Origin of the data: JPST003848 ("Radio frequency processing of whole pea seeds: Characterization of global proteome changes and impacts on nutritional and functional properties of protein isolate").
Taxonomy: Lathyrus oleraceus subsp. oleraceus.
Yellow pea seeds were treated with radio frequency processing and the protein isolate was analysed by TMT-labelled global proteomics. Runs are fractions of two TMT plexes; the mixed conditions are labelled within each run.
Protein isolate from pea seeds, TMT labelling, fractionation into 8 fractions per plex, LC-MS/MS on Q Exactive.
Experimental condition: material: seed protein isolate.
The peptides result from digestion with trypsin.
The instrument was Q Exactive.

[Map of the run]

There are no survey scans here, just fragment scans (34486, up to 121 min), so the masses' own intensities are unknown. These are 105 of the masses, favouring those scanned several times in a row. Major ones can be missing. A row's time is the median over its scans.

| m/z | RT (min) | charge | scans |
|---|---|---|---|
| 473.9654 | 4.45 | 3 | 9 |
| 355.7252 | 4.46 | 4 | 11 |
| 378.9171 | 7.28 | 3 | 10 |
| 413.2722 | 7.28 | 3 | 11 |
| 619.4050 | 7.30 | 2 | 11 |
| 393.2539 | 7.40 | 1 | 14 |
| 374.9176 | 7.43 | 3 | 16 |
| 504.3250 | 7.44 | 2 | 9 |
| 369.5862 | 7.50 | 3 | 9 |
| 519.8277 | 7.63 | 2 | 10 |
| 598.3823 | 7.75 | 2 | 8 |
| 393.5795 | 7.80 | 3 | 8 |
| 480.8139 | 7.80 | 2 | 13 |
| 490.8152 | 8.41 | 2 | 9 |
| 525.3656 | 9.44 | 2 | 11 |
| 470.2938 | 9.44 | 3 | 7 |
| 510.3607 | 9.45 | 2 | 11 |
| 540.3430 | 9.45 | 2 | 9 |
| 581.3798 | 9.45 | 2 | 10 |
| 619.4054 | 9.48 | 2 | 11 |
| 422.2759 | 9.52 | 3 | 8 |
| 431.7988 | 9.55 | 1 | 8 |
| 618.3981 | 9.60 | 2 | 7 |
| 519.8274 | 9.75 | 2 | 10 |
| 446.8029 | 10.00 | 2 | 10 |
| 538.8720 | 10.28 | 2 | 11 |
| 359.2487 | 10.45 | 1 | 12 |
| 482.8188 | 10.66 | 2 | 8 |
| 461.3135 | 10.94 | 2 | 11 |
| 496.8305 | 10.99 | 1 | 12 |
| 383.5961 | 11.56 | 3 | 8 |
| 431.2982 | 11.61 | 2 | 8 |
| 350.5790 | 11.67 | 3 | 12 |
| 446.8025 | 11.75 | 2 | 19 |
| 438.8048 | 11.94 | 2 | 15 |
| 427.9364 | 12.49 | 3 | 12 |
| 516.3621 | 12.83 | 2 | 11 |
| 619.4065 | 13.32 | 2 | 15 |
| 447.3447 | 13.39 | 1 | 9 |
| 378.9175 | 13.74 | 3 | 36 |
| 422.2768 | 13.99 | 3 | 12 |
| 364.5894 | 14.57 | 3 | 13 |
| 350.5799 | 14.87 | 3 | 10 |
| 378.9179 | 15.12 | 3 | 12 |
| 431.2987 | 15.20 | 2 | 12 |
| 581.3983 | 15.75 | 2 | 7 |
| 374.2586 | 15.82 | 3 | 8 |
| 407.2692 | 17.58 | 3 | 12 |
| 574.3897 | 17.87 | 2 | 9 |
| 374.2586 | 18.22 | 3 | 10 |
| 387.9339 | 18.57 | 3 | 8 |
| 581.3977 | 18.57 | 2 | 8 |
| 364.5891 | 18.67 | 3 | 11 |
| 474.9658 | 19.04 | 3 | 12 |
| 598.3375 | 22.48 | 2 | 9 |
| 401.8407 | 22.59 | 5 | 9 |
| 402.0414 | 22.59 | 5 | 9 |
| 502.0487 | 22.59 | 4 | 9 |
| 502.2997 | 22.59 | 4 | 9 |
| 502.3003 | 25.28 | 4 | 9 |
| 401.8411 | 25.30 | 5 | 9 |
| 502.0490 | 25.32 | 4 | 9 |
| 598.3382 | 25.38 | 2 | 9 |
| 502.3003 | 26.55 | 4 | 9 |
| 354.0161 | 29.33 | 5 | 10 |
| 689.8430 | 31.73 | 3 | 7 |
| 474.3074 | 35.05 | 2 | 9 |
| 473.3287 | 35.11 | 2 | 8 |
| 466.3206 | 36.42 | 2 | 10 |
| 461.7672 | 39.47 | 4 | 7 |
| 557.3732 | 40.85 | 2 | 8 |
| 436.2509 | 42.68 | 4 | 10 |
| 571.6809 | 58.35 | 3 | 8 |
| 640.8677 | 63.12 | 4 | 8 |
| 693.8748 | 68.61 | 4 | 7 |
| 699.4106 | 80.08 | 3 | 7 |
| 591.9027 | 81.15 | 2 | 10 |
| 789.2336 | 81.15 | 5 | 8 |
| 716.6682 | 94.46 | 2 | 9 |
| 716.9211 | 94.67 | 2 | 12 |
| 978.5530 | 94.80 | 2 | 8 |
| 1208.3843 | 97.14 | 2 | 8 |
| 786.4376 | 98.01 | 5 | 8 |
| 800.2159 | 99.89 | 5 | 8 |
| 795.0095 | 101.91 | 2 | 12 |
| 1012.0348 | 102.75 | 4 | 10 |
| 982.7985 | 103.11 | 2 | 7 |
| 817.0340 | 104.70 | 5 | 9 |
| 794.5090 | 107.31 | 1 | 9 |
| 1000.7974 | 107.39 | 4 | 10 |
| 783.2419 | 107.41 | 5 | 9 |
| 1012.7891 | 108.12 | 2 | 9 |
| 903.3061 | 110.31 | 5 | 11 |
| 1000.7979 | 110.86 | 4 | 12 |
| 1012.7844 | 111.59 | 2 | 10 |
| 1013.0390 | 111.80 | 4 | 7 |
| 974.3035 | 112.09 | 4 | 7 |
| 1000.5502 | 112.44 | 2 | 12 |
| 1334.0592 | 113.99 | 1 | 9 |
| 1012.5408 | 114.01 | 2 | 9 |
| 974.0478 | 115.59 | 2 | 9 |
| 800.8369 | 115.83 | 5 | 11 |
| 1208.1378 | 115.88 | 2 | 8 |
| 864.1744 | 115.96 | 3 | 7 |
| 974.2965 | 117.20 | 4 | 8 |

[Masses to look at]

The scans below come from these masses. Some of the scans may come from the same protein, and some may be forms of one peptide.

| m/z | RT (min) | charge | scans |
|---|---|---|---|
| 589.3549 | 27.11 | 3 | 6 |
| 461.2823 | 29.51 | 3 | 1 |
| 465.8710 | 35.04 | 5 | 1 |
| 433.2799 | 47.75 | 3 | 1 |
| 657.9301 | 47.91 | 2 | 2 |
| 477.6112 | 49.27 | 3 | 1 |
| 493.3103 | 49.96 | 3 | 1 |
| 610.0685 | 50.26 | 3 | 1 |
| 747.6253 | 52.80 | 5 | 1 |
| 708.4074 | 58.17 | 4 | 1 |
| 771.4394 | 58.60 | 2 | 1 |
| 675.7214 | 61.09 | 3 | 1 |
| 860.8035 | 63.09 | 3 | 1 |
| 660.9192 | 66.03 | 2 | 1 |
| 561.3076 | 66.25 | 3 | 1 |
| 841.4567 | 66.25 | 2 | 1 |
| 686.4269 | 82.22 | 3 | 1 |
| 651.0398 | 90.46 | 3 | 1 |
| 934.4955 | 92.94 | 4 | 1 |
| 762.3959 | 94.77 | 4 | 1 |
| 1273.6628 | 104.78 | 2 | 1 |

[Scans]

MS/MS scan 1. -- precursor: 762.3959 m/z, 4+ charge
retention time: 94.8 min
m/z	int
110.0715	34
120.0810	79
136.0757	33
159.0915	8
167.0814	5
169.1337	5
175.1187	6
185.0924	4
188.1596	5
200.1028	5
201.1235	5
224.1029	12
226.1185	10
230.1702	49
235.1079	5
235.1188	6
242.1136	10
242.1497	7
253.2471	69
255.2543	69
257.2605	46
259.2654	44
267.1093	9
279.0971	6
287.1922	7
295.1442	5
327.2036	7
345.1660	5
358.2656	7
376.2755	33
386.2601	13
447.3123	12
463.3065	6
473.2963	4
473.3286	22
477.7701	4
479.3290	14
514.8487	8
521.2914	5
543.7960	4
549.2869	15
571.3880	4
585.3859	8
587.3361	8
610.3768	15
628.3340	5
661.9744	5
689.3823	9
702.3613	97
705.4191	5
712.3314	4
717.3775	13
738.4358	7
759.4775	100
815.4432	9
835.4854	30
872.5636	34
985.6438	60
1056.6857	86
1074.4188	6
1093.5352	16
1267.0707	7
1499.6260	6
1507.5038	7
Fragment assignments: 110.0715 is imm(H) | 120.0810 is imm(F) | 136.0757 is imm(Y) | 230.1702 is whole tag | 287.1922 is b1+ | 358.2656 is a2+ | 376.2755 is y1+ | 386.2601 is b2+ | 447.3123 is y2+ | 473.2963 is b3+ | 587.3361 is b4+ | 610.3768 is y3+ | 702.3613 is b5+ | 738.4358 is y4+ | 815.4432 is b6+ | 835.4854 is y5+ | 1093.5352 is b8+
Putative peptide: (+229.16)-GVSNDLYDFLQAFFVEHPQYAK(+229.16)
Confidence: 99%
From: Carboxypeptidase (KIW84_062920, A0A9D4W6B3)

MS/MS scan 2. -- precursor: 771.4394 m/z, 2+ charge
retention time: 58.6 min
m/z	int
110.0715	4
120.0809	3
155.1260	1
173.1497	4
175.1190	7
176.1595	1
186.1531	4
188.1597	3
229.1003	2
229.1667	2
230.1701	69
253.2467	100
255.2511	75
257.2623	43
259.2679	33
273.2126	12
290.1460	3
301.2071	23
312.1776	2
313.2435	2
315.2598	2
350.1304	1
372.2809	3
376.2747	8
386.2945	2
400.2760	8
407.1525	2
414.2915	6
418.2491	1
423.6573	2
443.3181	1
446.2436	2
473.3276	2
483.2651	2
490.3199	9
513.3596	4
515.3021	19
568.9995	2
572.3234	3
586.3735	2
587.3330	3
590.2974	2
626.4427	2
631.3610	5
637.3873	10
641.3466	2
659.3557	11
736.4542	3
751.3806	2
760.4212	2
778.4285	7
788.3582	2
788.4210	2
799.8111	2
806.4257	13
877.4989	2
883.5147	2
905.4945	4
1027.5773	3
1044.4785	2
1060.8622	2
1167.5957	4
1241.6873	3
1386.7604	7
Fragment assignments: 120.0809 is imm(F) | 230.1701 is whole tag | 273.2126 is a1+ | 301.2071 is b1+ | 372.2809 is a2+ | 376.2747 is y1+ | 400.2760 is b2+ | 490.3199 is y2+ | 515.3021 is b3+ | 572.3234 is b4+ | 631.3610 is a5+ | 637.3873 is y3+ | 641.3466 is b5-H2O+ | 659.3557 is b5+ | 736.4542 is y4+ | 778.4285 is a6+ | 788.4210 is b6-H2O+ | 806.4257 is b6+ | 877.4989 is a7+ | 905.4945 is b7+ | 1027.5773 is y7+
Putative peptide: (+229.16)-AVDGSFVFNK(+229.16)
Confidence: 99%
From: Guanosine nucleotide diphosphate dissociation inhibitor (KIW84_071644, A0A9D4VKR1)

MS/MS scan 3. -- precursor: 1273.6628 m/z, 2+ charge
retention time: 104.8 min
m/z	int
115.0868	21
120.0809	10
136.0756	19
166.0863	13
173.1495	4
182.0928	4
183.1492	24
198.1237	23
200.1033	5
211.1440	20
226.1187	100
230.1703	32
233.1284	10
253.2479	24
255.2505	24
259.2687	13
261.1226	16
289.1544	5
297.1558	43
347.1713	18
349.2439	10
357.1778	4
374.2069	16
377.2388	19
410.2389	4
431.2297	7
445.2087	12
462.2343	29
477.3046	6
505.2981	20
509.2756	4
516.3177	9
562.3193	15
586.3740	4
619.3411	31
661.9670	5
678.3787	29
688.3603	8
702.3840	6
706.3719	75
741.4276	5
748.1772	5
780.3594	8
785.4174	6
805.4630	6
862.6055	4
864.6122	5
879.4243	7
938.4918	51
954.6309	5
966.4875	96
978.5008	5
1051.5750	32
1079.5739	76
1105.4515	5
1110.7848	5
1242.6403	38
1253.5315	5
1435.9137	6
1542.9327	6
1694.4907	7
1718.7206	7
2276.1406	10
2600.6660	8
Fragment assignments: 120.0809 is imm(F) | 136.0756 is imm(Y) | 166.0863 is y1+ | 183.1492 is int. PL-CO | 198.1237 is int. PQ-CO | 200.1033 is int. QA | 211.1440 is int. PL | 226.1187 is int. PQ | 230.1703 is whole tag | 233.1284 is int. PY-CO | 261.1226 is int. PY | 297.1558 is int. PQA | 347.1713 is y3-H2O+ | 349.2439 is a1+ | 357.1778 is int. GLGE | 374.2069 is int. PYI | 377.2388 is b1+ | 410.2389 is int. LPQA | 431.2297 is int. PLYG | 445.2087 is y4-NH3+ | 462.2343 is y4+ | 477.3046 is a2+ | 505.2981 is b2+ | 562.3193 is b3+ | 619.3411 is b4+ | 678.3787 is a5+ | 688.3603 is b5-H2O+ | 706.3719 is b5+ | 785.4174 is b6-H2O+ | 938.4918 is a7+ | 966.4875 is b7+ | 1051.5750 is a8+ | 1079.5739 is b8+ | 1242.6403 is b9+
Putative peptide: (+229.16)-FQGGSPYIYPLYGLGELPQAF
Confidence: 99%
From: Guanosine nucleotide diphosphate dissociation inhibitor (KIW84_071644, A0A9D4VKR1)

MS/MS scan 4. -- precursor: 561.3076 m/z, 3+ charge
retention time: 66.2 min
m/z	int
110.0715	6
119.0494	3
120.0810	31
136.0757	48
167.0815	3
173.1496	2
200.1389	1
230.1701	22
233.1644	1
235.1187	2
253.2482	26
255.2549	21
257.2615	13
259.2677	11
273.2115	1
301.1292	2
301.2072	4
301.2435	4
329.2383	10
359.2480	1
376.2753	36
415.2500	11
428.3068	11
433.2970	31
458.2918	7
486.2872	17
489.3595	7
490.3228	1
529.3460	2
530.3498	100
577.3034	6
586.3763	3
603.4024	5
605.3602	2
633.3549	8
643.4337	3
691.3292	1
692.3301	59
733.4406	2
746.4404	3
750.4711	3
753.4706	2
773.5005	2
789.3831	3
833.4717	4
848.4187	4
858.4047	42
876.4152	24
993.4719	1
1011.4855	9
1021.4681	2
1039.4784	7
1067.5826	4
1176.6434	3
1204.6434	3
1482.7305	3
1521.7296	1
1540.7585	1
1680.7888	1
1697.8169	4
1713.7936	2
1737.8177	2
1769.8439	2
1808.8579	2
Fragment assignments: 136.0757 is imm(Y) | 230.1701 is whole tag | 301.2435 is a1+ | 329.2383 is b1+ | 359.2480 is y1-NH3+ | 376.2753 is y1+ | 428.3068 is b2+ | 433.2970 is y2+ | 530.3498 is y3+ | 577.3034 is b3+ | 643.4337 is y4+ | 692.3301 is b4+ | 789.3831 is b5+ | 848.4187 is a6+ | 858.4047 is b6-H2O+ | 876.4152 is b6+ | 1011.4855 is a7+ | 1021.4681 is b7-H2O+ | 1039.4784 is b7+
Putative peptide: [+229.1629]-VVC[+45.9877]DPSYLPGK[+229.1629]
Confidence: 90%
From: Guanosine nucleotide diphosphate dissociation inhibitor (KIW84_071644, A0A9D4VKR1)

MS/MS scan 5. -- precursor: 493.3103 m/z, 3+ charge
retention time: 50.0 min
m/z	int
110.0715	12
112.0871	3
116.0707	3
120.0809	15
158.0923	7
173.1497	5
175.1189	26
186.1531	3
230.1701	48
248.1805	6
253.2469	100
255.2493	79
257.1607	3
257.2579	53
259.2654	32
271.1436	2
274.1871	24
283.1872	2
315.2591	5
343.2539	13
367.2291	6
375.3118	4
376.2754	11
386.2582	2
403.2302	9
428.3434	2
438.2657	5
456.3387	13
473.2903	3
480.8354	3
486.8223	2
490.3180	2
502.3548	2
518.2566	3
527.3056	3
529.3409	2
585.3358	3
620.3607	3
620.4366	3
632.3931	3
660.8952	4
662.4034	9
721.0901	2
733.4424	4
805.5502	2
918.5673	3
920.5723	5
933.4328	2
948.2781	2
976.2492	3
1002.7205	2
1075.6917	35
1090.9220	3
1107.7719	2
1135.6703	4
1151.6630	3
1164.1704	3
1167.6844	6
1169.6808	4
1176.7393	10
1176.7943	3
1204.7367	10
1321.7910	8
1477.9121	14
Fragment assignments: 112.0871 is imm(R-NH3) | 120.0809 is imm(F) | 158.0923 is y1-NH3+ | 175.1189 is y1+ | 230.1701 is whole tag | 257.1607 is y2-NH3+ | 274.1871 is y2+ | 315.2591 is a1+ | 343.2539 is b1+ | 403.2302 is y3+ | 428.3434 is a2+ | 438.2657 is y5++ | 456.3387 is b2+ | 480.8354 is b4++ | 518.2566 is y4+ | 529.3409 is b5-H2O++ | 620.3607 is int. FK(+229.16)D | 733.4424 is int. LFK(+229.16)D | 1075.6917 is b5+ | 1135.6703 is y7+ | 1176.7393 is a6+ | 1204.7367 is b6+ | 1477.9121 is precursor+
Putative peptide: (+229.16)-LLFK(+229.16)DEVR
Confidence: 99%
From: GMP synthase [glutamine-hydrolyzing] (KIW84_070879, A0A9D4VIP7)

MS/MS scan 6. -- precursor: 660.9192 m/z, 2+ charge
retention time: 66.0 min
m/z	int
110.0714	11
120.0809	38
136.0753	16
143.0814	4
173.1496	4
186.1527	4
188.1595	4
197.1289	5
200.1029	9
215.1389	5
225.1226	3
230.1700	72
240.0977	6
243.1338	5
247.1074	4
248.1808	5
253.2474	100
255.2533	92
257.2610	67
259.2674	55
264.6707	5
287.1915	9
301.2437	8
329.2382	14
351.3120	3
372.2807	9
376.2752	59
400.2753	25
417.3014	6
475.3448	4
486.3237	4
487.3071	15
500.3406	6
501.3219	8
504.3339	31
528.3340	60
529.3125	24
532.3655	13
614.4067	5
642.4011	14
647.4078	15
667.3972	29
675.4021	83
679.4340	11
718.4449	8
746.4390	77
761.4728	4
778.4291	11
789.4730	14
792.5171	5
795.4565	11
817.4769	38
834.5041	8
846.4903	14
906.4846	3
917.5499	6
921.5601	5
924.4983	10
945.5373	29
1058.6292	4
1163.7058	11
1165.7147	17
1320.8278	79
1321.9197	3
Fragment assignments: 120.0809 is imm(F) | 230.1700 is whole tag | 287.1915 is b1+ | 372.2807 is a2+ | 376.2752 is y1+ | 400.2753 is b2+ | 475.3448 is y2+ | 501.3219 is a3+ | 529.3125 is b3+ | 532.3655 is y3+ | 614.4067 is a4+ | 642.4011 is b4+ | 679.4340 is y4+ | 761.4728 is a5+ | 789.4730 is b5+ | 792.5171 is y5+ | 846.4903 is b6+ | 921.5601 is y6+ | 1320.8278 is precursor+
Putative peptide: (+229.16)-GLELFGVK(+229.16)
Confidence: 99%
From: Translation machinery-associated protein 22 (KIW84_013891, A0A9D5BLD0)
Likely also present: (+229.16)-VAQFAAQLEQYQK(+229.16), 3+, precursor 661.38. Ions: 504.3339 is y2+ | 528.3340 is b3+ | 667.3972 is y3+ | 675.4021 is b4+ | 746.4390 is b5+ | 795.4565 is y4+ | 817.4769 is b6+ | 924.4983 is y5+ | 945.5373 is b7+

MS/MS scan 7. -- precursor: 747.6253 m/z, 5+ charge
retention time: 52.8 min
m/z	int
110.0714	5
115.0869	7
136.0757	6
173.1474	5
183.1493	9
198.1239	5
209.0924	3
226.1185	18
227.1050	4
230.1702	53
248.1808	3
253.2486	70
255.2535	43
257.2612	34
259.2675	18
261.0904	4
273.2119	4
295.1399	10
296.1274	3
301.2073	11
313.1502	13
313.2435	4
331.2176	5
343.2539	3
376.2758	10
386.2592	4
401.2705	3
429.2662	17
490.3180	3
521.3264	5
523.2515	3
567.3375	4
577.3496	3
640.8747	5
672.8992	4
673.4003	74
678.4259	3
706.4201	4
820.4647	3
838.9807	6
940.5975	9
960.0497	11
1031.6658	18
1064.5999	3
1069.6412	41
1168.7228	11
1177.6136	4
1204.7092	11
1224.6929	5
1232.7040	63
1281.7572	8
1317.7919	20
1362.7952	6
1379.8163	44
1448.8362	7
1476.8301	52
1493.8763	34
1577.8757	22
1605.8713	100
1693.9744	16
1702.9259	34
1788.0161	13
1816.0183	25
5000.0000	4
Fragment assignments: 110.0714 is imm(H) | 136.0757 is imm(Y) | 198.1239 is int. QP-CO | 209.0924 is int. EP-H2O | 226.1185 is int. QP | 227.1050 is int. EP | 230.1702 is whole tag | 261.0904 is int. ME | 273.2119 is a1+ | 295.1399 is int. PQS-H2O | 301.2073 is b1+ | 313.1502 is int. PQS | 376.2758 is y1+ | 401.2705 is a2+ | 429.2662 is b2+ | 490.3180 is y2+ | 577.3496 is y3+ | 673.4003 is b8++ | 706.4201 is int. PNHK(+229.16) | 838.9807 is y11-NH3++ | 940.5975 is b5+ | 960.0497 is y13++ | 1031.6658 is y5+ | 1069.6412 is b6+ | 1168.7228 is y6+ | 1204.7092 is a7+ | 1232.7040 is b7+ | 1362.7952 is y8-NH3+ | 1379.8163 is y8+ | 1448.8362 is a9+ | 1476.8301 is b9+ | 1577.8757 is a10+ | 1605.8713 is b10+ | 1693.9744 is y11+ | 1702.9259 is b11+ | 1788.0161 is a12+ | 1816.0183 is b12+
Putative peptide: (+229.16)-AQPGK(+229.16)EYLMEPLPQSINPNHK(+229.16)PSNK(+229.16)
Confidence: 99%
From: NADPH-dependent aldehyde reductase 1 (KIW84_040221, A0A9D4X4R2)

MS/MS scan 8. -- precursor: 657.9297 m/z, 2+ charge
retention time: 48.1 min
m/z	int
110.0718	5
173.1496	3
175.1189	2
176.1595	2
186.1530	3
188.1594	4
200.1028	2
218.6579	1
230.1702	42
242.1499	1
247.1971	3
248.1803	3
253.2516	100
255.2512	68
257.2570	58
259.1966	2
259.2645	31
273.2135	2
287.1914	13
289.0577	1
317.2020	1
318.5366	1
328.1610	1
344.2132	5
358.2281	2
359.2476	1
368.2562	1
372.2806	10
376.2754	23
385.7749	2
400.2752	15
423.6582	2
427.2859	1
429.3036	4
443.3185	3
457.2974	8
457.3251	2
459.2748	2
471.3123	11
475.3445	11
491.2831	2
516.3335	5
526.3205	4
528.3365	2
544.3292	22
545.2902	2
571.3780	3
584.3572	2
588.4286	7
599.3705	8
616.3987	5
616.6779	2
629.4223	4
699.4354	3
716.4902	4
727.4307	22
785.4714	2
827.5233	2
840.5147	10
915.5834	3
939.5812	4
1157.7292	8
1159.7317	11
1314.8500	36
Fragment assignments: 230.1702 is whole tag | 259.1966 is a1+ | 287.1914 is b1+ | 328.1610 is int. AQQ | 359.2476 is y1-NH3+ | 372.2806 is a2+ | 376.2754 is y1+ | 400.2752 is b2+ | 443.3185 is a3+ | 471.3123 is b3+ | 475.3445 is y2+ | 571.3780 is a4+ | 588.4286 is y3+ | 599.3705 is b4+ | 699.4354 is a5+ | 716.4902 is y4+ | 727.4307 is b5+ | 827.5233 is y5-NH3+ | 840.5147 is b6+ | 915.5834 is y6+ | 939.5812 is b7+ | 1314.8500 is precursor+
Putative peptide: (+229.16)-GLAQQLVK(+229.16)
Confidence: 99%
From: NADPH-dependent aldehyde reductase 1 (KIW84_040221, A0A9D4X4R2)

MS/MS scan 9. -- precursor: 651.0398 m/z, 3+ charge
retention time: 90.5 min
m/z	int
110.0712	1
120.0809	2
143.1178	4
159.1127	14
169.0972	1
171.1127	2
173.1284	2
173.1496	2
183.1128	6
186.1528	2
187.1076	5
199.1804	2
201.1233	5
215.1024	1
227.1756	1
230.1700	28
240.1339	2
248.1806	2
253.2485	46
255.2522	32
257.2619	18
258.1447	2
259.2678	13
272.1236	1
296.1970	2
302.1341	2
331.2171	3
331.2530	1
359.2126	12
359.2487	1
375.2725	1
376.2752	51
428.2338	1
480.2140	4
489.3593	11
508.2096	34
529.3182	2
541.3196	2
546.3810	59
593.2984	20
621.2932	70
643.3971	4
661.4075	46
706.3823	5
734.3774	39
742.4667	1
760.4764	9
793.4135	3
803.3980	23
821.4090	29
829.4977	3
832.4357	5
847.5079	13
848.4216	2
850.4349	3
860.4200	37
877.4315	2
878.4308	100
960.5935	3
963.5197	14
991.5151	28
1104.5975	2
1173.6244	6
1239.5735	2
Fragment assignments: 143.1178 is int. GL-CO | 159.1127 is int. SV-CO | 169.0972 is int. SV-H2O | 171.1127 is int. GL | 173.1284 is int. LS-CO | 183.1128 is int. LS-H2O | 187.1076 is int. SV | 199.1804 is int. IL-CO | 201.1233 is int. LS | 215.1024 is int. VD | 227.1756 is int. IL | 230.1700 is whole tag | 240.1339 is int. LSG-H2O | 258.1447 is int. LSG | 272.1236 is int. VDG | 302.1341 is int. SVD | 331.2171 is a1+ | 359.2126 is b1+ | 359.2487 is y1-NH3+ | 376.2752 is y1+ | 480.2140 is a2+ | 489.3593 is y2+ | 508.2096 is b2+ | 546.3810 is y3+ | 593.2984 is a3+ | 621.2932 is b3+ | 643.3971 is y4-H2O+ | 661.4075 is y4+ | 706.3823 is a4+ | 734.3774 is b4+ | 742.4667 is y5-H2O+ | 760.4764 is y5+ | 793.4135 is a5+ | 803.3980 is b5-H2O+ | 821.4090 is b5+ | 829.4977 is y6-H2O+ | 847.5079 is y6+ | 850.4349 is a6+ | 860.4200 is b6-H2O+ | 878.4308 is b6+ | 960.5935 is y7+ | 963.5197 is a7+ | 991.5151 is b7+ | 1104.5975 is b8+ | 1173.6244 is b9-H2O+
Putative peptide: [+229.1629]-EC[+45.9877]ILSGLLSVDGLK[+229.1629]
Confidence: 90%
From: Guanosine nucleotide diphosphate dissociation inhibitor (KIW84_071644, A0A9D4VKR1)

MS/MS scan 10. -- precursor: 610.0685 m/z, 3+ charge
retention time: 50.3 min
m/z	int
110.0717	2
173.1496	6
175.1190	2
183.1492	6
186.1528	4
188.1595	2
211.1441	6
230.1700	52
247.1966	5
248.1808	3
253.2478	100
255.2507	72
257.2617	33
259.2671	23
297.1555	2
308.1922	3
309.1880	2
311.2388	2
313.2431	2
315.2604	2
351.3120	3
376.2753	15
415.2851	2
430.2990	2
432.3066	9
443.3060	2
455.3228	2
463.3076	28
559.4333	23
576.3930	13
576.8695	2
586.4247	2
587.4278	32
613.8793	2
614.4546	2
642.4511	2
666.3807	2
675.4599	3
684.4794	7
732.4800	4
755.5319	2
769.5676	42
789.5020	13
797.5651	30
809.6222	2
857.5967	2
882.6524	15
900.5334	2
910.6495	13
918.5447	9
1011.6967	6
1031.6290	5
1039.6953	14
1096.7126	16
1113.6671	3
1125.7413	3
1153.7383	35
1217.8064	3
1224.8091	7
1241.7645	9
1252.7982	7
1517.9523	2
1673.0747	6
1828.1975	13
Fragment assignments: 183.1492 is int. PI-CO | 211.1441 is int. PI | 230.1700 is whole tag | 376.2753 is y1+ | 463.3076 is y2+ | 559.4333 is a1+ | 576.3930 is y3+ | 587.4278 is b1+ | 675.4599 is y4+ | 684.4794 is b2+ | 732.4800 is y5+ | 769.5676 is a3+ | 789.5020 is y6+ | 797.5651 is b3+ | 882.6524 is a4+ | 900.5334 is y7-H2O+ | 910.6495 is b4+ | 918.5447 is y7+ | 1011.6967 is a5+ | 1031.6290 is y8+ | 1039.6953 is b5+ | 1096.7126 is b6+ | 1125.7413 is a7+ | 1153.7383 is b7+ | 1224.8091 is a8+ | 1241.7645 is y10+ | 1252.7982 is b8+ | 1828.1975 is precursor+
Putative peptide: (+229.16)-K(+229.16)PIIEGGVISK(+229.16)
Confidence: 99%
From: Eukaryotic translation initiation factor 3 subunit A (KIW84_031807, A0A9D4XU20)

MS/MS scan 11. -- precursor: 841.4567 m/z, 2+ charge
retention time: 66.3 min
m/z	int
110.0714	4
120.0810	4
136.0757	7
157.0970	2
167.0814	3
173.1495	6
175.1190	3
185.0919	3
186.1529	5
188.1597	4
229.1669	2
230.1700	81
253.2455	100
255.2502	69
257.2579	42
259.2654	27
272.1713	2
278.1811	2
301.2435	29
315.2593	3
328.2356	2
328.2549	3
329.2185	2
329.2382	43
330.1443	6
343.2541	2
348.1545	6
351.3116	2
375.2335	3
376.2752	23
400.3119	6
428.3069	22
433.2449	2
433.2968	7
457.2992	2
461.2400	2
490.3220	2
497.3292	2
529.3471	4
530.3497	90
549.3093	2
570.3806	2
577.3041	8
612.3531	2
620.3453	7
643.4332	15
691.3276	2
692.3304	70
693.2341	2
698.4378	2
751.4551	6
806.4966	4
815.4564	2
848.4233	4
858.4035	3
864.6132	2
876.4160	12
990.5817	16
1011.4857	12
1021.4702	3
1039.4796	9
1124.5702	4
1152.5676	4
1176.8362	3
Same neutral mass as scan 4, at another charge and at about the same time. Shared peaks include scan 4's b3+, b4+, b6+, b7+, y1+, y2+, y3+ and y4+.
Fragment assignments: 136.0757 is imm(Y) | 157.0970 is int. PS-CO | 167.0814 is int. PS-H2O | 185.0919 is int. PS | 230.1700 is whole tag | 301.2435 is a1+ | 329.2382 is b1+ | 330.1443 is int. PSY-H2O | 348.1545 is int. PSY | 376.2752 is y1+ | 400.3119 is a2+ | 428.3069 is b2+ | 433.2968 is y2+ | 461.2400 is int. PSYL | 530.3497 is y3+ | 549.3093 is a3+ | 577.3041 is b3+ | 643.4332 is y4+ | 692.3304 is b4+ | 806.4966 is y5+ | 848.4233 is a6+ | 858.4035 is b6-H2O+ | 876.4160 is b6+ | 990.5817 is y7+ | 1011.4857 is a7+ | 1021.4702 is b7-H2O+ | 1039.4796 is b7+ | 1124.5702 is a8+ | 1152.5676 is b8+
Putative peptide: [+229.1629]-VVC[+45.9877]DPSYLPGK[+229.1629]
Confidence: 90%
From: Guanosine nucleotide diphosphate dissociation inhibitor (KIW84_071644, A0A9D4VKR1)

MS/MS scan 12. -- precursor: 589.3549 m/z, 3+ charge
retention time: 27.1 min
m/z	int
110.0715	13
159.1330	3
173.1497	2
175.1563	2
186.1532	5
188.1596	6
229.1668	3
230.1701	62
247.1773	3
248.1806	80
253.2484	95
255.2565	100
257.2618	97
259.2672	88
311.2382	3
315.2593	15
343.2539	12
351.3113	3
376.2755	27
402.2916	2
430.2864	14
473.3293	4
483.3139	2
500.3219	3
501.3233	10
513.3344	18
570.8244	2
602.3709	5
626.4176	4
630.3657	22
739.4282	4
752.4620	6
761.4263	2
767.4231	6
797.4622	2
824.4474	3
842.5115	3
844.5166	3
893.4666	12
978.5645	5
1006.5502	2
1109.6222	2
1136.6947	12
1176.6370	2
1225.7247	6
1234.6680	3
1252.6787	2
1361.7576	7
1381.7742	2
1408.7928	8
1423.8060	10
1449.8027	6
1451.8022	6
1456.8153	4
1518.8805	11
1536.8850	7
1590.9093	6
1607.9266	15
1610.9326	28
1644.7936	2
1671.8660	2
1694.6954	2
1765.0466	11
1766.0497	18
Fragment assignments: 230.1701 is whole tag | 315.2593 is a1+ | 343.2539 is b1+ | 376.2755 is y1+ | 473.3293 is a3+ | 483.3139 is b3-H2O+ | 501.3233 is b3+ | 602.3709 is y4-NH3+ | 630.3657 is b4+ | 1136.6947 is y9+ | 1423.8060 is y12+ | 1766.0497 is precursor+
Putative peptide: (+229.16)-LGTEAFVTVSVGK(+229.16)
Confidence: 30%
From: Uncharacterized protein (KIW84_011305, A0A9D4YMC3), if the peptide is right

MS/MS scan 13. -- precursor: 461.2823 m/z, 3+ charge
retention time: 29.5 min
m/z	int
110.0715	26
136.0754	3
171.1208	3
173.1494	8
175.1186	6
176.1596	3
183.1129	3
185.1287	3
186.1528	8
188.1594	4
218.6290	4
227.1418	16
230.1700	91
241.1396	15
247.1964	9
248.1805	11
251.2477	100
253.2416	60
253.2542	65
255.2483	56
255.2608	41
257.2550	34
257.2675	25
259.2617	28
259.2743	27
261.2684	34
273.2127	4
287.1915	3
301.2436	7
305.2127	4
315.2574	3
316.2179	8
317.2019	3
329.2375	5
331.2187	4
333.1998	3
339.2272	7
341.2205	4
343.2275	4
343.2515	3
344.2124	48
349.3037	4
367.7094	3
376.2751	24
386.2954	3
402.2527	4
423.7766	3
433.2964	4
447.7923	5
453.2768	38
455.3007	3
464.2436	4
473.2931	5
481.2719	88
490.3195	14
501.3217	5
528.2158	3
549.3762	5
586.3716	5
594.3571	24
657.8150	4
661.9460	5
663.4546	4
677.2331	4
Fragment assignments: 110.0715 is imm(H) | 230.1700 is whole tag | 241.1396 is b2++ | 316.2179 is a1+ | 333.1998 is b4++ | 344.2124 is b1+ | 376.2751 is y1+ | 453.2768 is a2+ | 464.2436 is b2-NH3+ | 473.2931 is y2-NH3+ | 481.2719 is b2+ | 490.3195 is y2+ | 586.3716 is y3-NH3+ | 594.3571 is b3+
Putative peptide: (+229.16)-NHLANLNK(+229.16)
Confidence: 98%
From: Eukaryotic translation initiation factor 3 subunit A (KIW84_031807, A0A9D4XU20)

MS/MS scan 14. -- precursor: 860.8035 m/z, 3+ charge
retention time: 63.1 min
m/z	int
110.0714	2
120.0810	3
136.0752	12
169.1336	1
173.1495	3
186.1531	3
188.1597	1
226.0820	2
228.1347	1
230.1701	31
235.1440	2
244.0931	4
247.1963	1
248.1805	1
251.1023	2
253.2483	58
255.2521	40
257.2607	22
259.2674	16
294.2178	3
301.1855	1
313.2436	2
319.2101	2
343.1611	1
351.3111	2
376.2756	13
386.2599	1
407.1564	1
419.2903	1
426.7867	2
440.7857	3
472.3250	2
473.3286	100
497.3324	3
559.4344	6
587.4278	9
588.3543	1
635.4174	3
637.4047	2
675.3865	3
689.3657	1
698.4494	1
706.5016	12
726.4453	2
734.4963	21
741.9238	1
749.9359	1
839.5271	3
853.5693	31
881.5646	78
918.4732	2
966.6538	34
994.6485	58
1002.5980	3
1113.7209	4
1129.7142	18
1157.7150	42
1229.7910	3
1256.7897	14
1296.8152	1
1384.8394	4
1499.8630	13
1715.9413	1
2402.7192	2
Fragment assignments: 120.0810 is imm(F) | 136.0752 is imm(Y) | 228.1347 is int. VQ | 230.1701 is whole tag | 244.0931 is int. QD | 294.2178 is b1++ | 343.1611 is int. VQD | 376.2756 is y1+ | 407.1564 is int. QDY | 473.3286 is y2+ | 559.4344 is a1+ | 587.4278 is b1+ | 588.3543 is y3+ | 675.3865 is y4+ | 706.5016 is a2+ | 734.4963 is b2+ | 741.9238 is b8-NH3++ | 853.5693 is a3+ | 881.5646 is b3+ | 918.4732 is y6+ | 966.6538 is a4+ | 994.6485 is b4+ | 1129.7142 is a5+ | 1157.7150 is b5+ | 1256.7897 is b6+ | 1384.8394 is b7+ | 1499.8630 is b8+
Putative peptide: (+229.16)-K(+229.16)FFIYVQDYNESDPK(+229.16)
Confidence: 98%
From: Guanosine nucleotide diphosphate dissociation inhibitor (KIW84_071644, A0A9D4VKR1)

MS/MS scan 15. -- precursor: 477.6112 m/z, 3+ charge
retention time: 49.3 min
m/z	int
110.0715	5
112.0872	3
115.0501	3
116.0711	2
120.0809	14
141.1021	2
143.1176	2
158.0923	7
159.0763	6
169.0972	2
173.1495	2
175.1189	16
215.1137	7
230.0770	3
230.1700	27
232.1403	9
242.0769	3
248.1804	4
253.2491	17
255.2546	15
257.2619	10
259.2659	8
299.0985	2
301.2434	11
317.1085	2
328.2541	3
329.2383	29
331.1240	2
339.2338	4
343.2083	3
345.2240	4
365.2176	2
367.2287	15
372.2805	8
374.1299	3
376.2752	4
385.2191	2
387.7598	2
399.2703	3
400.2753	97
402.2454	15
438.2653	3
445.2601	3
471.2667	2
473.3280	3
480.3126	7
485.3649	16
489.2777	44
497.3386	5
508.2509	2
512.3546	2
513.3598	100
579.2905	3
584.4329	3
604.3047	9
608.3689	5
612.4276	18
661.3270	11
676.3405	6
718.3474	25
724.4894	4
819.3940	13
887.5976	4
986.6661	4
Fragment assignments: 112.0872 is imm(R-NH3) | 115.0501 is int. GG | 158.0923 is y1-NH3+ | 159.0763 is int. TG | 175.1189 is y1+ | 215.1137 is y2-NH3+ | 230.0770 is int. GGD | 230.1700 is whole tag | 232.1403 is y2+ | 301.2434 is a1+ | 317.1085 is int. GGDS | 329.2383 is b1+ | 331.1240 is int. TGGD | 345.2240 is y3+ | 372.2805 is a2+ | 385.2191 is y4-NH3+ | 400.2753 is b2+ | 402.2454 is y4+ | 471.2667 is y5-H2O+ | 485.3649 is a3+ | 489.2777 is y5+ | 513.3598 is b3+ | 584.4329 is a4+ | 604.3047 is y6+ | 612.4276 is b4+ | 661.3270 is y7+ | 718.3474 is y8+ | 819.3940 is y9+
Putative peptide: (+229.16)-VALVTGGDSGIGR
Confidence: 99%
From: NADPH-dependent aldehyde reductase 1 (KIW84_040221, A0A9D4X4R2)
Likely also present: (+229.16)-HLQFPAFADR, 3+, precursor 477.60. Ions: 480.3126 is b2+ | 508.2509 is y4+ | 579.2905 is y5+ | 608.3689 is b3+ | 676.3405 is y6+

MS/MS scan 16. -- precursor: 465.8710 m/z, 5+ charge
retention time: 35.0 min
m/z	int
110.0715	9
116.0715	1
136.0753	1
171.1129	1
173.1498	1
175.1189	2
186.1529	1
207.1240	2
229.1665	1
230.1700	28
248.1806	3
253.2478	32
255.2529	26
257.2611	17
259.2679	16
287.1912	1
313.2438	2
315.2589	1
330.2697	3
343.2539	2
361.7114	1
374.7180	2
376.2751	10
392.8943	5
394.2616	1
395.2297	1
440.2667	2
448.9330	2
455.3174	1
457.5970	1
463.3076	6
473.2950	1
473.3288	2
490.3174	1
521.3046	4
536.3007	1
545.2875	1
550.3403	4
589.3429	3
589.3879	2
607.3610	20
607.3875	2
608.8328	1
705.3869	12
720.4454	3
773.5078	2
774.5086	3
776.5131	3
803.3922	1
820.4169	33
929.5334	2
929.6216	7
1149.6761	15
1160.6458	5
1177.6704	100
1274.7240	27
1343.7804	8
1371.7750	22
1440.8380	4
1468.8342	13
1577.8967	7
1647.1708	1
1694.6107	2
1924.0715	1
Fragment assignments: 110.0715 is imm(H) | 171.1129 is int. LG | 230.1700 is whole tag | 376.2751 is y1+ | 455.3174 is int. K(+229.16)P | 463.3076 is y2+ | 473.2950 is int. DK(+229.16) | 550.3403 is y3+ | 589.3429 is b6++ | 607.3610 is y4+ | 705.3869 is b4+ | 720.4454 is y5+ | 803.3922 is b5-NH3+ | 820.4169 is b5+ | 1149.6761 is a6+ | 1160.6458 is b6-NH3+ | 1177.6704 is b6+ | 1274.7240 is b7+ | 1343.7804 is a8+ | 1371.7750 is b8+ | 1440.8380 is a9+ | 1468.8342 is b9+
Putative peptide: (+229.16)-FRGDDK(+229.16)PPPHLGSSK(+229.16)
Confidence: 99%
From: Guanosine nucleotide diphosphate dissociation inhibitor (KIW84_071644, A0A9D4VKR1)

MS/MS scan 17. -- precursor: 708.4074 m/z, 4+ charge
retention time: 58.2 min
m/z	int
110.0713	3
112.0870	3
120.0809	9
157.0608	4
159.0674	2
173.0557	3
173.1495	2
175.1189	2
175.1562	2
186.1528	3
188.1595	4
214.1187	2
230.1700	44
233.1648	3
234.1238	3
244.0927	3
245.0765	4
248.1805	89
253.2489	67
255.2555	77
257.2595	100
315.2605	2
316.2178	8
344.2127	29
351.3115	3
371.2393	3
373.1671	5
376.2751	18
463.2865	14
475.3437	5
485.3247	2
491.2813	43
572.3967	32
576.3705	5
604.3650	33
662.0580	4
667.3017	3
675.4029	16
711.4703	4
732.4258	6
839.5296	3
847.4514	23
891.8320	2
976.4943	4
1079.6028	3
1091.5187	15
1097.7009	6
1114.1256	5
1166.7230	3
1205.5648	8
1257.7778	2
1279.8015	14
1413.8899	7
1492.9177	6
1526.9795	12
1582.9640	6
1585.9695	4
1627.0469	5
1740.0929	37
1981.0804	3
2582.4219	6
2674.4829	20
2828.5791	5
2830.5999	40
Fragment assignments: 120.0809 is imm(F) | 230.1700 is whole tag | 316.2178 is a1+ | 344.2127 is b1+ | 376.2751 is y1+ | 463.2865 is a2+ | 475.3437 is y2+ | 491.2813 is b2+ | 576.3705 is a3+ | 604.3650 is b3+ | 675.4029 is b4+ | 732.4258 is b5+ | 1114.1256 is y16++ | 2830.5999 is precursor+
Putative peptide: (+229.16)-NFLAGEEDN(-17.03)VISQIQK(+229.16)QVK(+229.16)
Confidence: 15%
Other contenders: (+229.16)-NFLAGEEDNVISQIQK(+229.16)Q(-17.03)VK(+229.16) (confidence 5%); (+229.16)-NFLAGEEDNVISQ(-17.03)IQK(+229.16)QVK(+229.16) (confidence 5%); (+229.16)-NFLAGEEDNVISQIQ(-17.03)K(+229.16)QVK(+229.16) (confidence 5%)
The site of the modification is ambiguous.
From: Provicilin (P02855), if the peptide is right

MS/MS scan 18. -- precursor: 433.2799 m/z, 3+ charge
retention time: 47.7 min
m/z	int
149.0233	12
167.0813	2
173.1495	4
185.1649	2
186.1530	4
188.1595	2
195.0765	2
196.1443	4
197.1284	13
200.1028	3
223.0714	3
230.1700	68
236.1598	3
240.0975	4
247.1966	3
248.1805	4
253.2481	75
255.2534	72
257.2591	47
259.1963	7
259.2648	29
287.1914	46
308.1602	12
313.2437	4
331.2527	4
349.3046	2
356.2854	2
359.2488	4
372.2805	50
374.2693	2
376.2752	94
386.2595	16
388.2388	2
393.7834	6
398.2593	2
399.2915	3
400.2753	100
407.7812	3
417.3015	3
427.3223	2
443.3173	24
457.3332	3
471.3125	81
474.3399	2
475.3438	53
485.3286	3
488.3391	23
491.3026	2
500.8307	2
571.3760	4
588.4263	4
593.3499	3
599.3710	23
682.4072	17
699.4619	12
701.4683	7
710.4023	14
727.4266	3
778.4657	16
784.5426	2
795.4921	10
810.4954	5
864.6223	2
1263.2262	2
Against scan 8, this peptide measures about 17.03 Da lighter. Shared peaks include that scan's b1+, b2+, b3+, b4+, y1+, y2+ and y3+. Moved by the same mass: that scan's b5+ to 710.4023, y4+ to 699.4619.
Fragment assignments: 200.1028 is int. AQ | 230.1700 is whole tag | 240.0975 is int. QQ(-17.03) | 259.1963 is a1+ | 287.1914 is b1+ | 359.2488 is y1-NH3+ | 372.2805 is a2+ | 376.2752 is y1+ | 400.2753 is b2+ | 443.3173 is a3+ | 457.3332 is y2-H2O+ | 471.3125 is b3+ | 475.3438 is y2+ | 571.3760 is a4+ | 588.4263 is y3+ | 599.3710 is b4+ | 682.4072 is a5+ | 699.4619 is y4+ | 710.4023 is b5+ | 810.4954 is y5-NH3+
Putative peptide: (+229.16)-GLAQQ(-17.03)LVK(+229.16)
Confidence: 75%
From: NADPH-dependent aldehyde reductase 1 (KIW84_040221, A0A9D4X4R2), if the peptide is right

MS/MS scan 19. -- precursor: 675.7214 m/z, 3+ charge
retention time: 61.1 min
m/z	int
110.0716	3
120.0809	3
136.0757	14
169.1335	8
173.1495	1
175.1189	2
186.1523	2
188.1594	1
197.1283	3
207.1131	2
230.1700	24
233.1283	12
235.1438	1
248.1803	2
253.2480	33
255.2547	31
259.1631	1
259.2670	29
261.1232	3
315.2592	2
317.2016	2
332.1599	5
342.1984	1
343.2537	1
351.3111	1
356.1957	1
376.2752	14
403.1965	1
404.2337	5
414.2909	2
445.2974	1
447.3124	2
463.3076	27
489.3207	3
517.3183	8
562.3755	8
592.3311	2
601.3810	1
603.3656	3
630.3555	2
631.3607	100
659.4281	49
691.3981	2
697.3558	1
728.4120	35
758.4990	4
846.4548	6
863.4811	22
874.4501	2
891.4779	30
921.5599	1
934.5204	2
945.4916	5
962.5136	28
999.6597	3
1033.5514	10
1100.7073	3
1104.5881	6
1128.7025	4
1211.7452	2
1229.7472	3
Fragment assignments: 136.0757 is imm(Y) | 169.1335 is int. VP-CO | 197.1283 is int. VP | 230.1700 is whole tag | 233.1283 is int. PY-CO | 261.1232 is int. PY | 317.2016 is b1+ | 332.1599 is int. PYA | 376.2752 is y1+ | 403.1965 is int. PYAA | 404.2337 is b2+ | 445.2974 is y2-H2O+ | 463.3076 is y2+ | 489.3207 is a3+ | 517.3183 is b3+ | 562.3755 is y3+ | 603.3656 is a4+ | 631.3607 is b4+ | 659.4281 is y4+ | 728.4120 is b5+ | 758.4990 is y5+ | 863.4811 is a6+ | 874.4501 is b6-NH3+ | 891.4779 is b6+ | 921.5599 is y6+ | 934.5204 is a7+ | 945.4916 is b7-NH3+ | 962.5136 is b7+ | 1033.5514 is b8+ | 1104.5881 is b9+
Putative peptide: (+229.16)-SSLNPYAAAYVPVSK(+229.16)
Confidence: 99%
From: CUE domain-containing protein (KIW84_060836, A0A9D4W2E5)

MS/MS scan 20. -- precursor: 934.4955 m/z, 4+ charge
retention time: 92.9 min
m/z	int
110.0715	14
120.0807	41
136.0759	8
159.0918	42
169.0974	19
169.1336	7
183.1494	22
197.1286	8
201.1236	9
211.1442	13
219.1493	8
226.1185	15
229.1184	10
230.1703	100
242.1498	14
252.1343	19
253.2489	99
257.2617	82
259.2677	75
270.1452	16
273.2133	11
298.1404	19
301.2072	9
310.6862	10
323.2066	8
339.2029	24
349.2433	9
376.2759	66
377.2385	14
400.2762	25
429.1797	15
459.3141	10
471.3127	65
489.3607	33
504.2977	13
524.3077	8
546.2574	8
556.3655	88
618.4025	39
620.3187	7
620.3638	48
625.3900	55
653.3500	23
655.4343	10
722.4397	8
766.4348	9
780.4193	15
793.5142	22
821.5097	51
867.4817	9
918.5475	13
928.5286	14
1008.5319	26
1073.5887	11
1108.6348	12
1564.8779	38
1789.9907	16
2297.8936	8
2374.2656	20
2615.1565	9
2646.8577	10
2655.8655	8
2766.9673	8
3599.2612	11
Fragment assignments: 159.0918 is imm(W) | 226.1185 is int. APG | 230.1703 is whole tag | 252.1343 is int. PGP | 270.1452 is int. PAT | 273.2133 is a1+ | 298.1404 is int. PAE | 301.2072 is b1+ | 310.6862 is y3++ | 339.2029 is int. PIQ | 376.2759 is y1+ | 400.2762 is b2+ | 429.1797 is int. MPAE | 459.3141 is y2-CH4SO+ | 471.3127 is b3+ | 556.3655 is y3-CH4SO+ | 620.3638 is y3+ | 625.3900 is b5+ | 655.4343 is y4-CH4SO+ | 722.4397 is b6+ | 793.5142 is a7+ | 821.5097 is b7+ | 928.5286 is y7-CH4SO+ | 1108.6348 is b9+
Putative peptide: (+229.16)-AVAPGPVWTPIQPATMPAEMIQNLGSEVPM(+15.99)K(+229.16)
Confidence: 75%
Other contenders: (+229.16)-AVAPGPVWTPIQPATMPAEMIQNLGSEVP(+15.99)MK(+229.16) (confidence 10%)
The site of the modification is ambiguous.
From: NADPH-dependent aldehyde reductase 1 (KIW84_040221, A0A9D4X4R2)

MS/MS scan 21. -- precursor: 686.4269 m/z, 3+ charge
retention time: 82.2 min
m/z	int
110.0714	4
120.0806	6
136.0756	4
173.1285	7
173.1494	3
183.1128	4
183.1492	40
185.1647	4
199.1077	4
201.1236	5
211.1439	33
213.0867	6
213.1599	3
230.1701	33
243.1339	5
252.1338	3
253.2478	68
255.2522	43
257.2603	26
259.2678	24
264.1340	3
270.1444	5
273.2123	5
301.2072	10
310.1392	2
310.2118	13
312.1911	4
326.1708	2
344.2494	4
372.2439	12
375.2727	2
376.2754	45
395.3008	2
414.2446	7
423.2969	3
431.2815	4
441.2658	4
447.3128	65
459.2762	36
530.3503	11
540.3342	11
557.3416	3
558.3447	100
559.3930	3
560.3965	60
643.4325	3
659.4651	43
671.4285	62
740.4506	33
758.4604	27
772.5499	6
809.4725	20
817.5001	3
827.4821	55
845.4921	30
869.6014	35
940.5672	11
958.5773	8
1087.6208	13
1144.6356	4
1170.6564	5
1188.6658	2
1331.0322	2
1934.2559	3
Fragment assignments: 173.1285 is int. LS-CO | 183.1128 is int. LS-H2O | 183.1492 is int. PI-CO | 185.1647 is int. VL-CO | 199.1077 is int. TP | 201.1236 is int. LS | 211.1439 is int. PI | 213.1599 is int. VL | 230.1701 is whole tag | 243.1339 is int. LE | 273.2123 is a1+ | 301.2072 is b1+ | 310.2118 is int. PIV | 312.1911 is int. TPI | 344.2494 is a2+ | 372.2439 is b2+ | 376.2754 is y1+ | 423.2969 is int. PIVL | 431.2815 is a3+ | 441.2658 is b3-H2O+ | 447.3128 is y2+ | 459.2762 is b3+ | 530.3503 is a4+ | 540.3342 is b4-H2O+ | 558.3447 is b4+ | 560.3965 is y3+ | 643.4325 is a5+ | 659.4651 is y4+ | 671.4285 is b5+ | 740.4506 is b6-H2O+ | 758.4604 is b6+ | 772.5499 is y5+ | 817.5001 is a7+ | 827.4821 is b7-H2O+ | 845.4921 is b7+ | 869.6014 is y6+ | 940.5672 is b8-H2O+ | 958.5773 is b8+ | 1087.6208 is b9+ | 1170.6564 is b10-H2O+ | 1188.6658 is b10+
Putative peptide: (+229.16)-AASVLSSLETPIVLAK(+229.16)
Confidence: 75%

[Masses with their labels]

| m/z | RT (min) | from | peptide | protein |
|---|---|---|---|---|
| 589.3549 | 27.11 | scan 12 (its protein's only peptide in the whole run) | (+229.16)-LGTEAFVTVSVGK(+229.16) (only a guess) | Uncharacterized protein (A0A9D4YMC3), if the peptide is right (rests on one peptide) |
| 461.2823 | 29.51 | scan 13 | (+229.16)-NHLANLNK(+229.16) | Eukaryotic translation initiation factor 3 subunit A (A0A9D4XU20) |
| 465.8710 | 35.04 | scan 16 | (+229.16)-FRGDDK(+229.16)PPPHLGSSK(+229.16) | Guanosine nucleotide diphosphate dissociation inhibitor (A0A9D4VKR1) |
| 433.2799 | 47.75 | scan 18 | (+229.16)-GLAQQ(-17.03)LVK(+229.16) (uncertain) | NADPH-dependent aldehyde reductase 1 (A0A9D4X4R2), if the peptide is right |
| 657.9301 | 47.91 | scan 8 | (+229.16)-GLAQQLVK(+229.16) | NADPH-dependent aldehyde reductase 1 (A0A9D4X4R2) |
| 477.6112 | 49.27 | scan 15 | (+229.16)-VALVTGGDSGIGR | NADPH-dependent aldehyde reductase 1 (A0A9D4X4R2) |
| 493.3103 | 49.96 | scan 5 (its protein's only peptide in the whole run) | (+229.16)-LLFK(+229.16)DEVR | GMP synthase [glutamine-hydrolyzing] (A0A9D4VIP7) (rests on one peptide) |
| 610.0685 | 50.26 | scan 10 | (+229.16)-K(+229.16)PIIEGGVISK(+229.16) | Eukaryotic translation initiation factor 3 subunit A (A0A9D4XU20) |
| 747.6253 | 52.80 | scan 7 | (+229.16)-AQPGK(+229.16)EYLMEPLPQSINPNHK(+229.16)PSNK(+229.16) | NADPH-dependent aldehyde reductase 1 (A0A9D4X4R2) |
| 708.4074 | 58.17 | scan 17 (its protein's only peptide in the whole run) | (+229.16)-NFLAGEEDN(-17.03)VISQIQK(+229.16)QVK(+229.16) (only a guess) | Provicilin (P02855), if the peptide is right (rests on one peptide) |
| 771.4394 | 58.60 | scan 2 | (+229.16)-AVDGSFVFNK(+229.16) | Guanosine nucleotide diphosphate dissociation inhibitor (A0A9D4VKR1) |
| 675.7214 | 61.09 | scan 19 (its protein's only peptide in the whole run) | (+229.16)-SSLNPYAAAYVPVSK(+229.16) | CUE domain-containing protein (A0A9D4W2E5) (rests on one peptide) |
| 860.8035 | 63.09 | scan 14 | (+229.16)-K(+229.16)FFIYVQDYNESDPK(+229.16) | Guanosine nucleotide diphosphate dissociation inhibitor (A0A9D4VKR1) |
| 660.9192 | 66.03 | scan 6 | (+229.16)-GLELFGVK(+229.16) | Translation machinery-associated protein 22 (A0A9D5BLD0) |
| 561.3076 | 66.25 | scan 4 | [+229.1629]-VVC[+45.9877]DPSYLPGK[+229.1629] | Guanosine nucleotide diphosphate dissociation inhibitor (A0A9D4VKR1) |
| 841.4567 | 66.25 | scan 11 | [+229.1629]-VVC[+45.9877]DPSYLPGK[+229.1629] | Guanosine nucleotide diphosphate dissociation inhibitor (A0A9D4VKR1) |
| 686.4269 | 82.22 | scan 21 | (+229.16)-AASVLSSLETPIVLAK(+229.16) (uncertain) | - |
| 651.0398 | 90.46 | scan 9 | [+229.1629]-EC[+45.9877]ILSGLLSVDGLK[+229.1629] | Guanosine nucleotide diphosphate dissociation inhibitor (A0A9D4VKR1) |
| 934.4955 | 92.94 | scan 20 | (+229.16)-AVAPGPVWTPIQPATMPAEMIQNLGSEVPM(+15.99)K(+229.16) (site uncertain) | NADPH-dependent aldehyde reductase 1 (A0A9D4X4R2) |
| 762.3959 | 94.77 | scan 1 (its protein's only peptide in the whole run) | (+229.16)-GVSNDLYDFLQAFFVEHPQYAK(+229.16) | Carboxypeptidase (A0A9D4W6B3) (rests on one peptide) |
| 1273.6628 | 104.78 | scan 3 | (+229.16)-FQGGSPYIYPLYGLGELPQAF | Guanosine nucleotide diphosphate dissociation inhibitor (A0A9D4VKR1) |

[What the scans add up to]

- Scans 2, 3, 4, 9, 11, 14 and 16: 6 peptides of Guanosine nucleotide diphosphate dissociation inhibitor (KIW84_071644, A0A9D4VKR1). These scans cover residues 16-29, 55-69, 103-112, 141-155, 218-238 and 281-291 of its 444 residues.
- Scans 7, 8, 15 and 20: 4 peptides of NADPH-dependent aldehyde reductase 1 (KIW84_040221, A0A9D4X4R2). These scans cover residues 15-39, 44-56, 210-217 and 224-254 of its 293 residues. Scan 18 may belong here too.
- Scans 10 and 13: 2 peptides of Eukaryotic translation initiation factor 3 subunit A (KIW84_031807, A0A9D4XU20). These scans cover residues 204-211 and 649-659 of its 956 residues.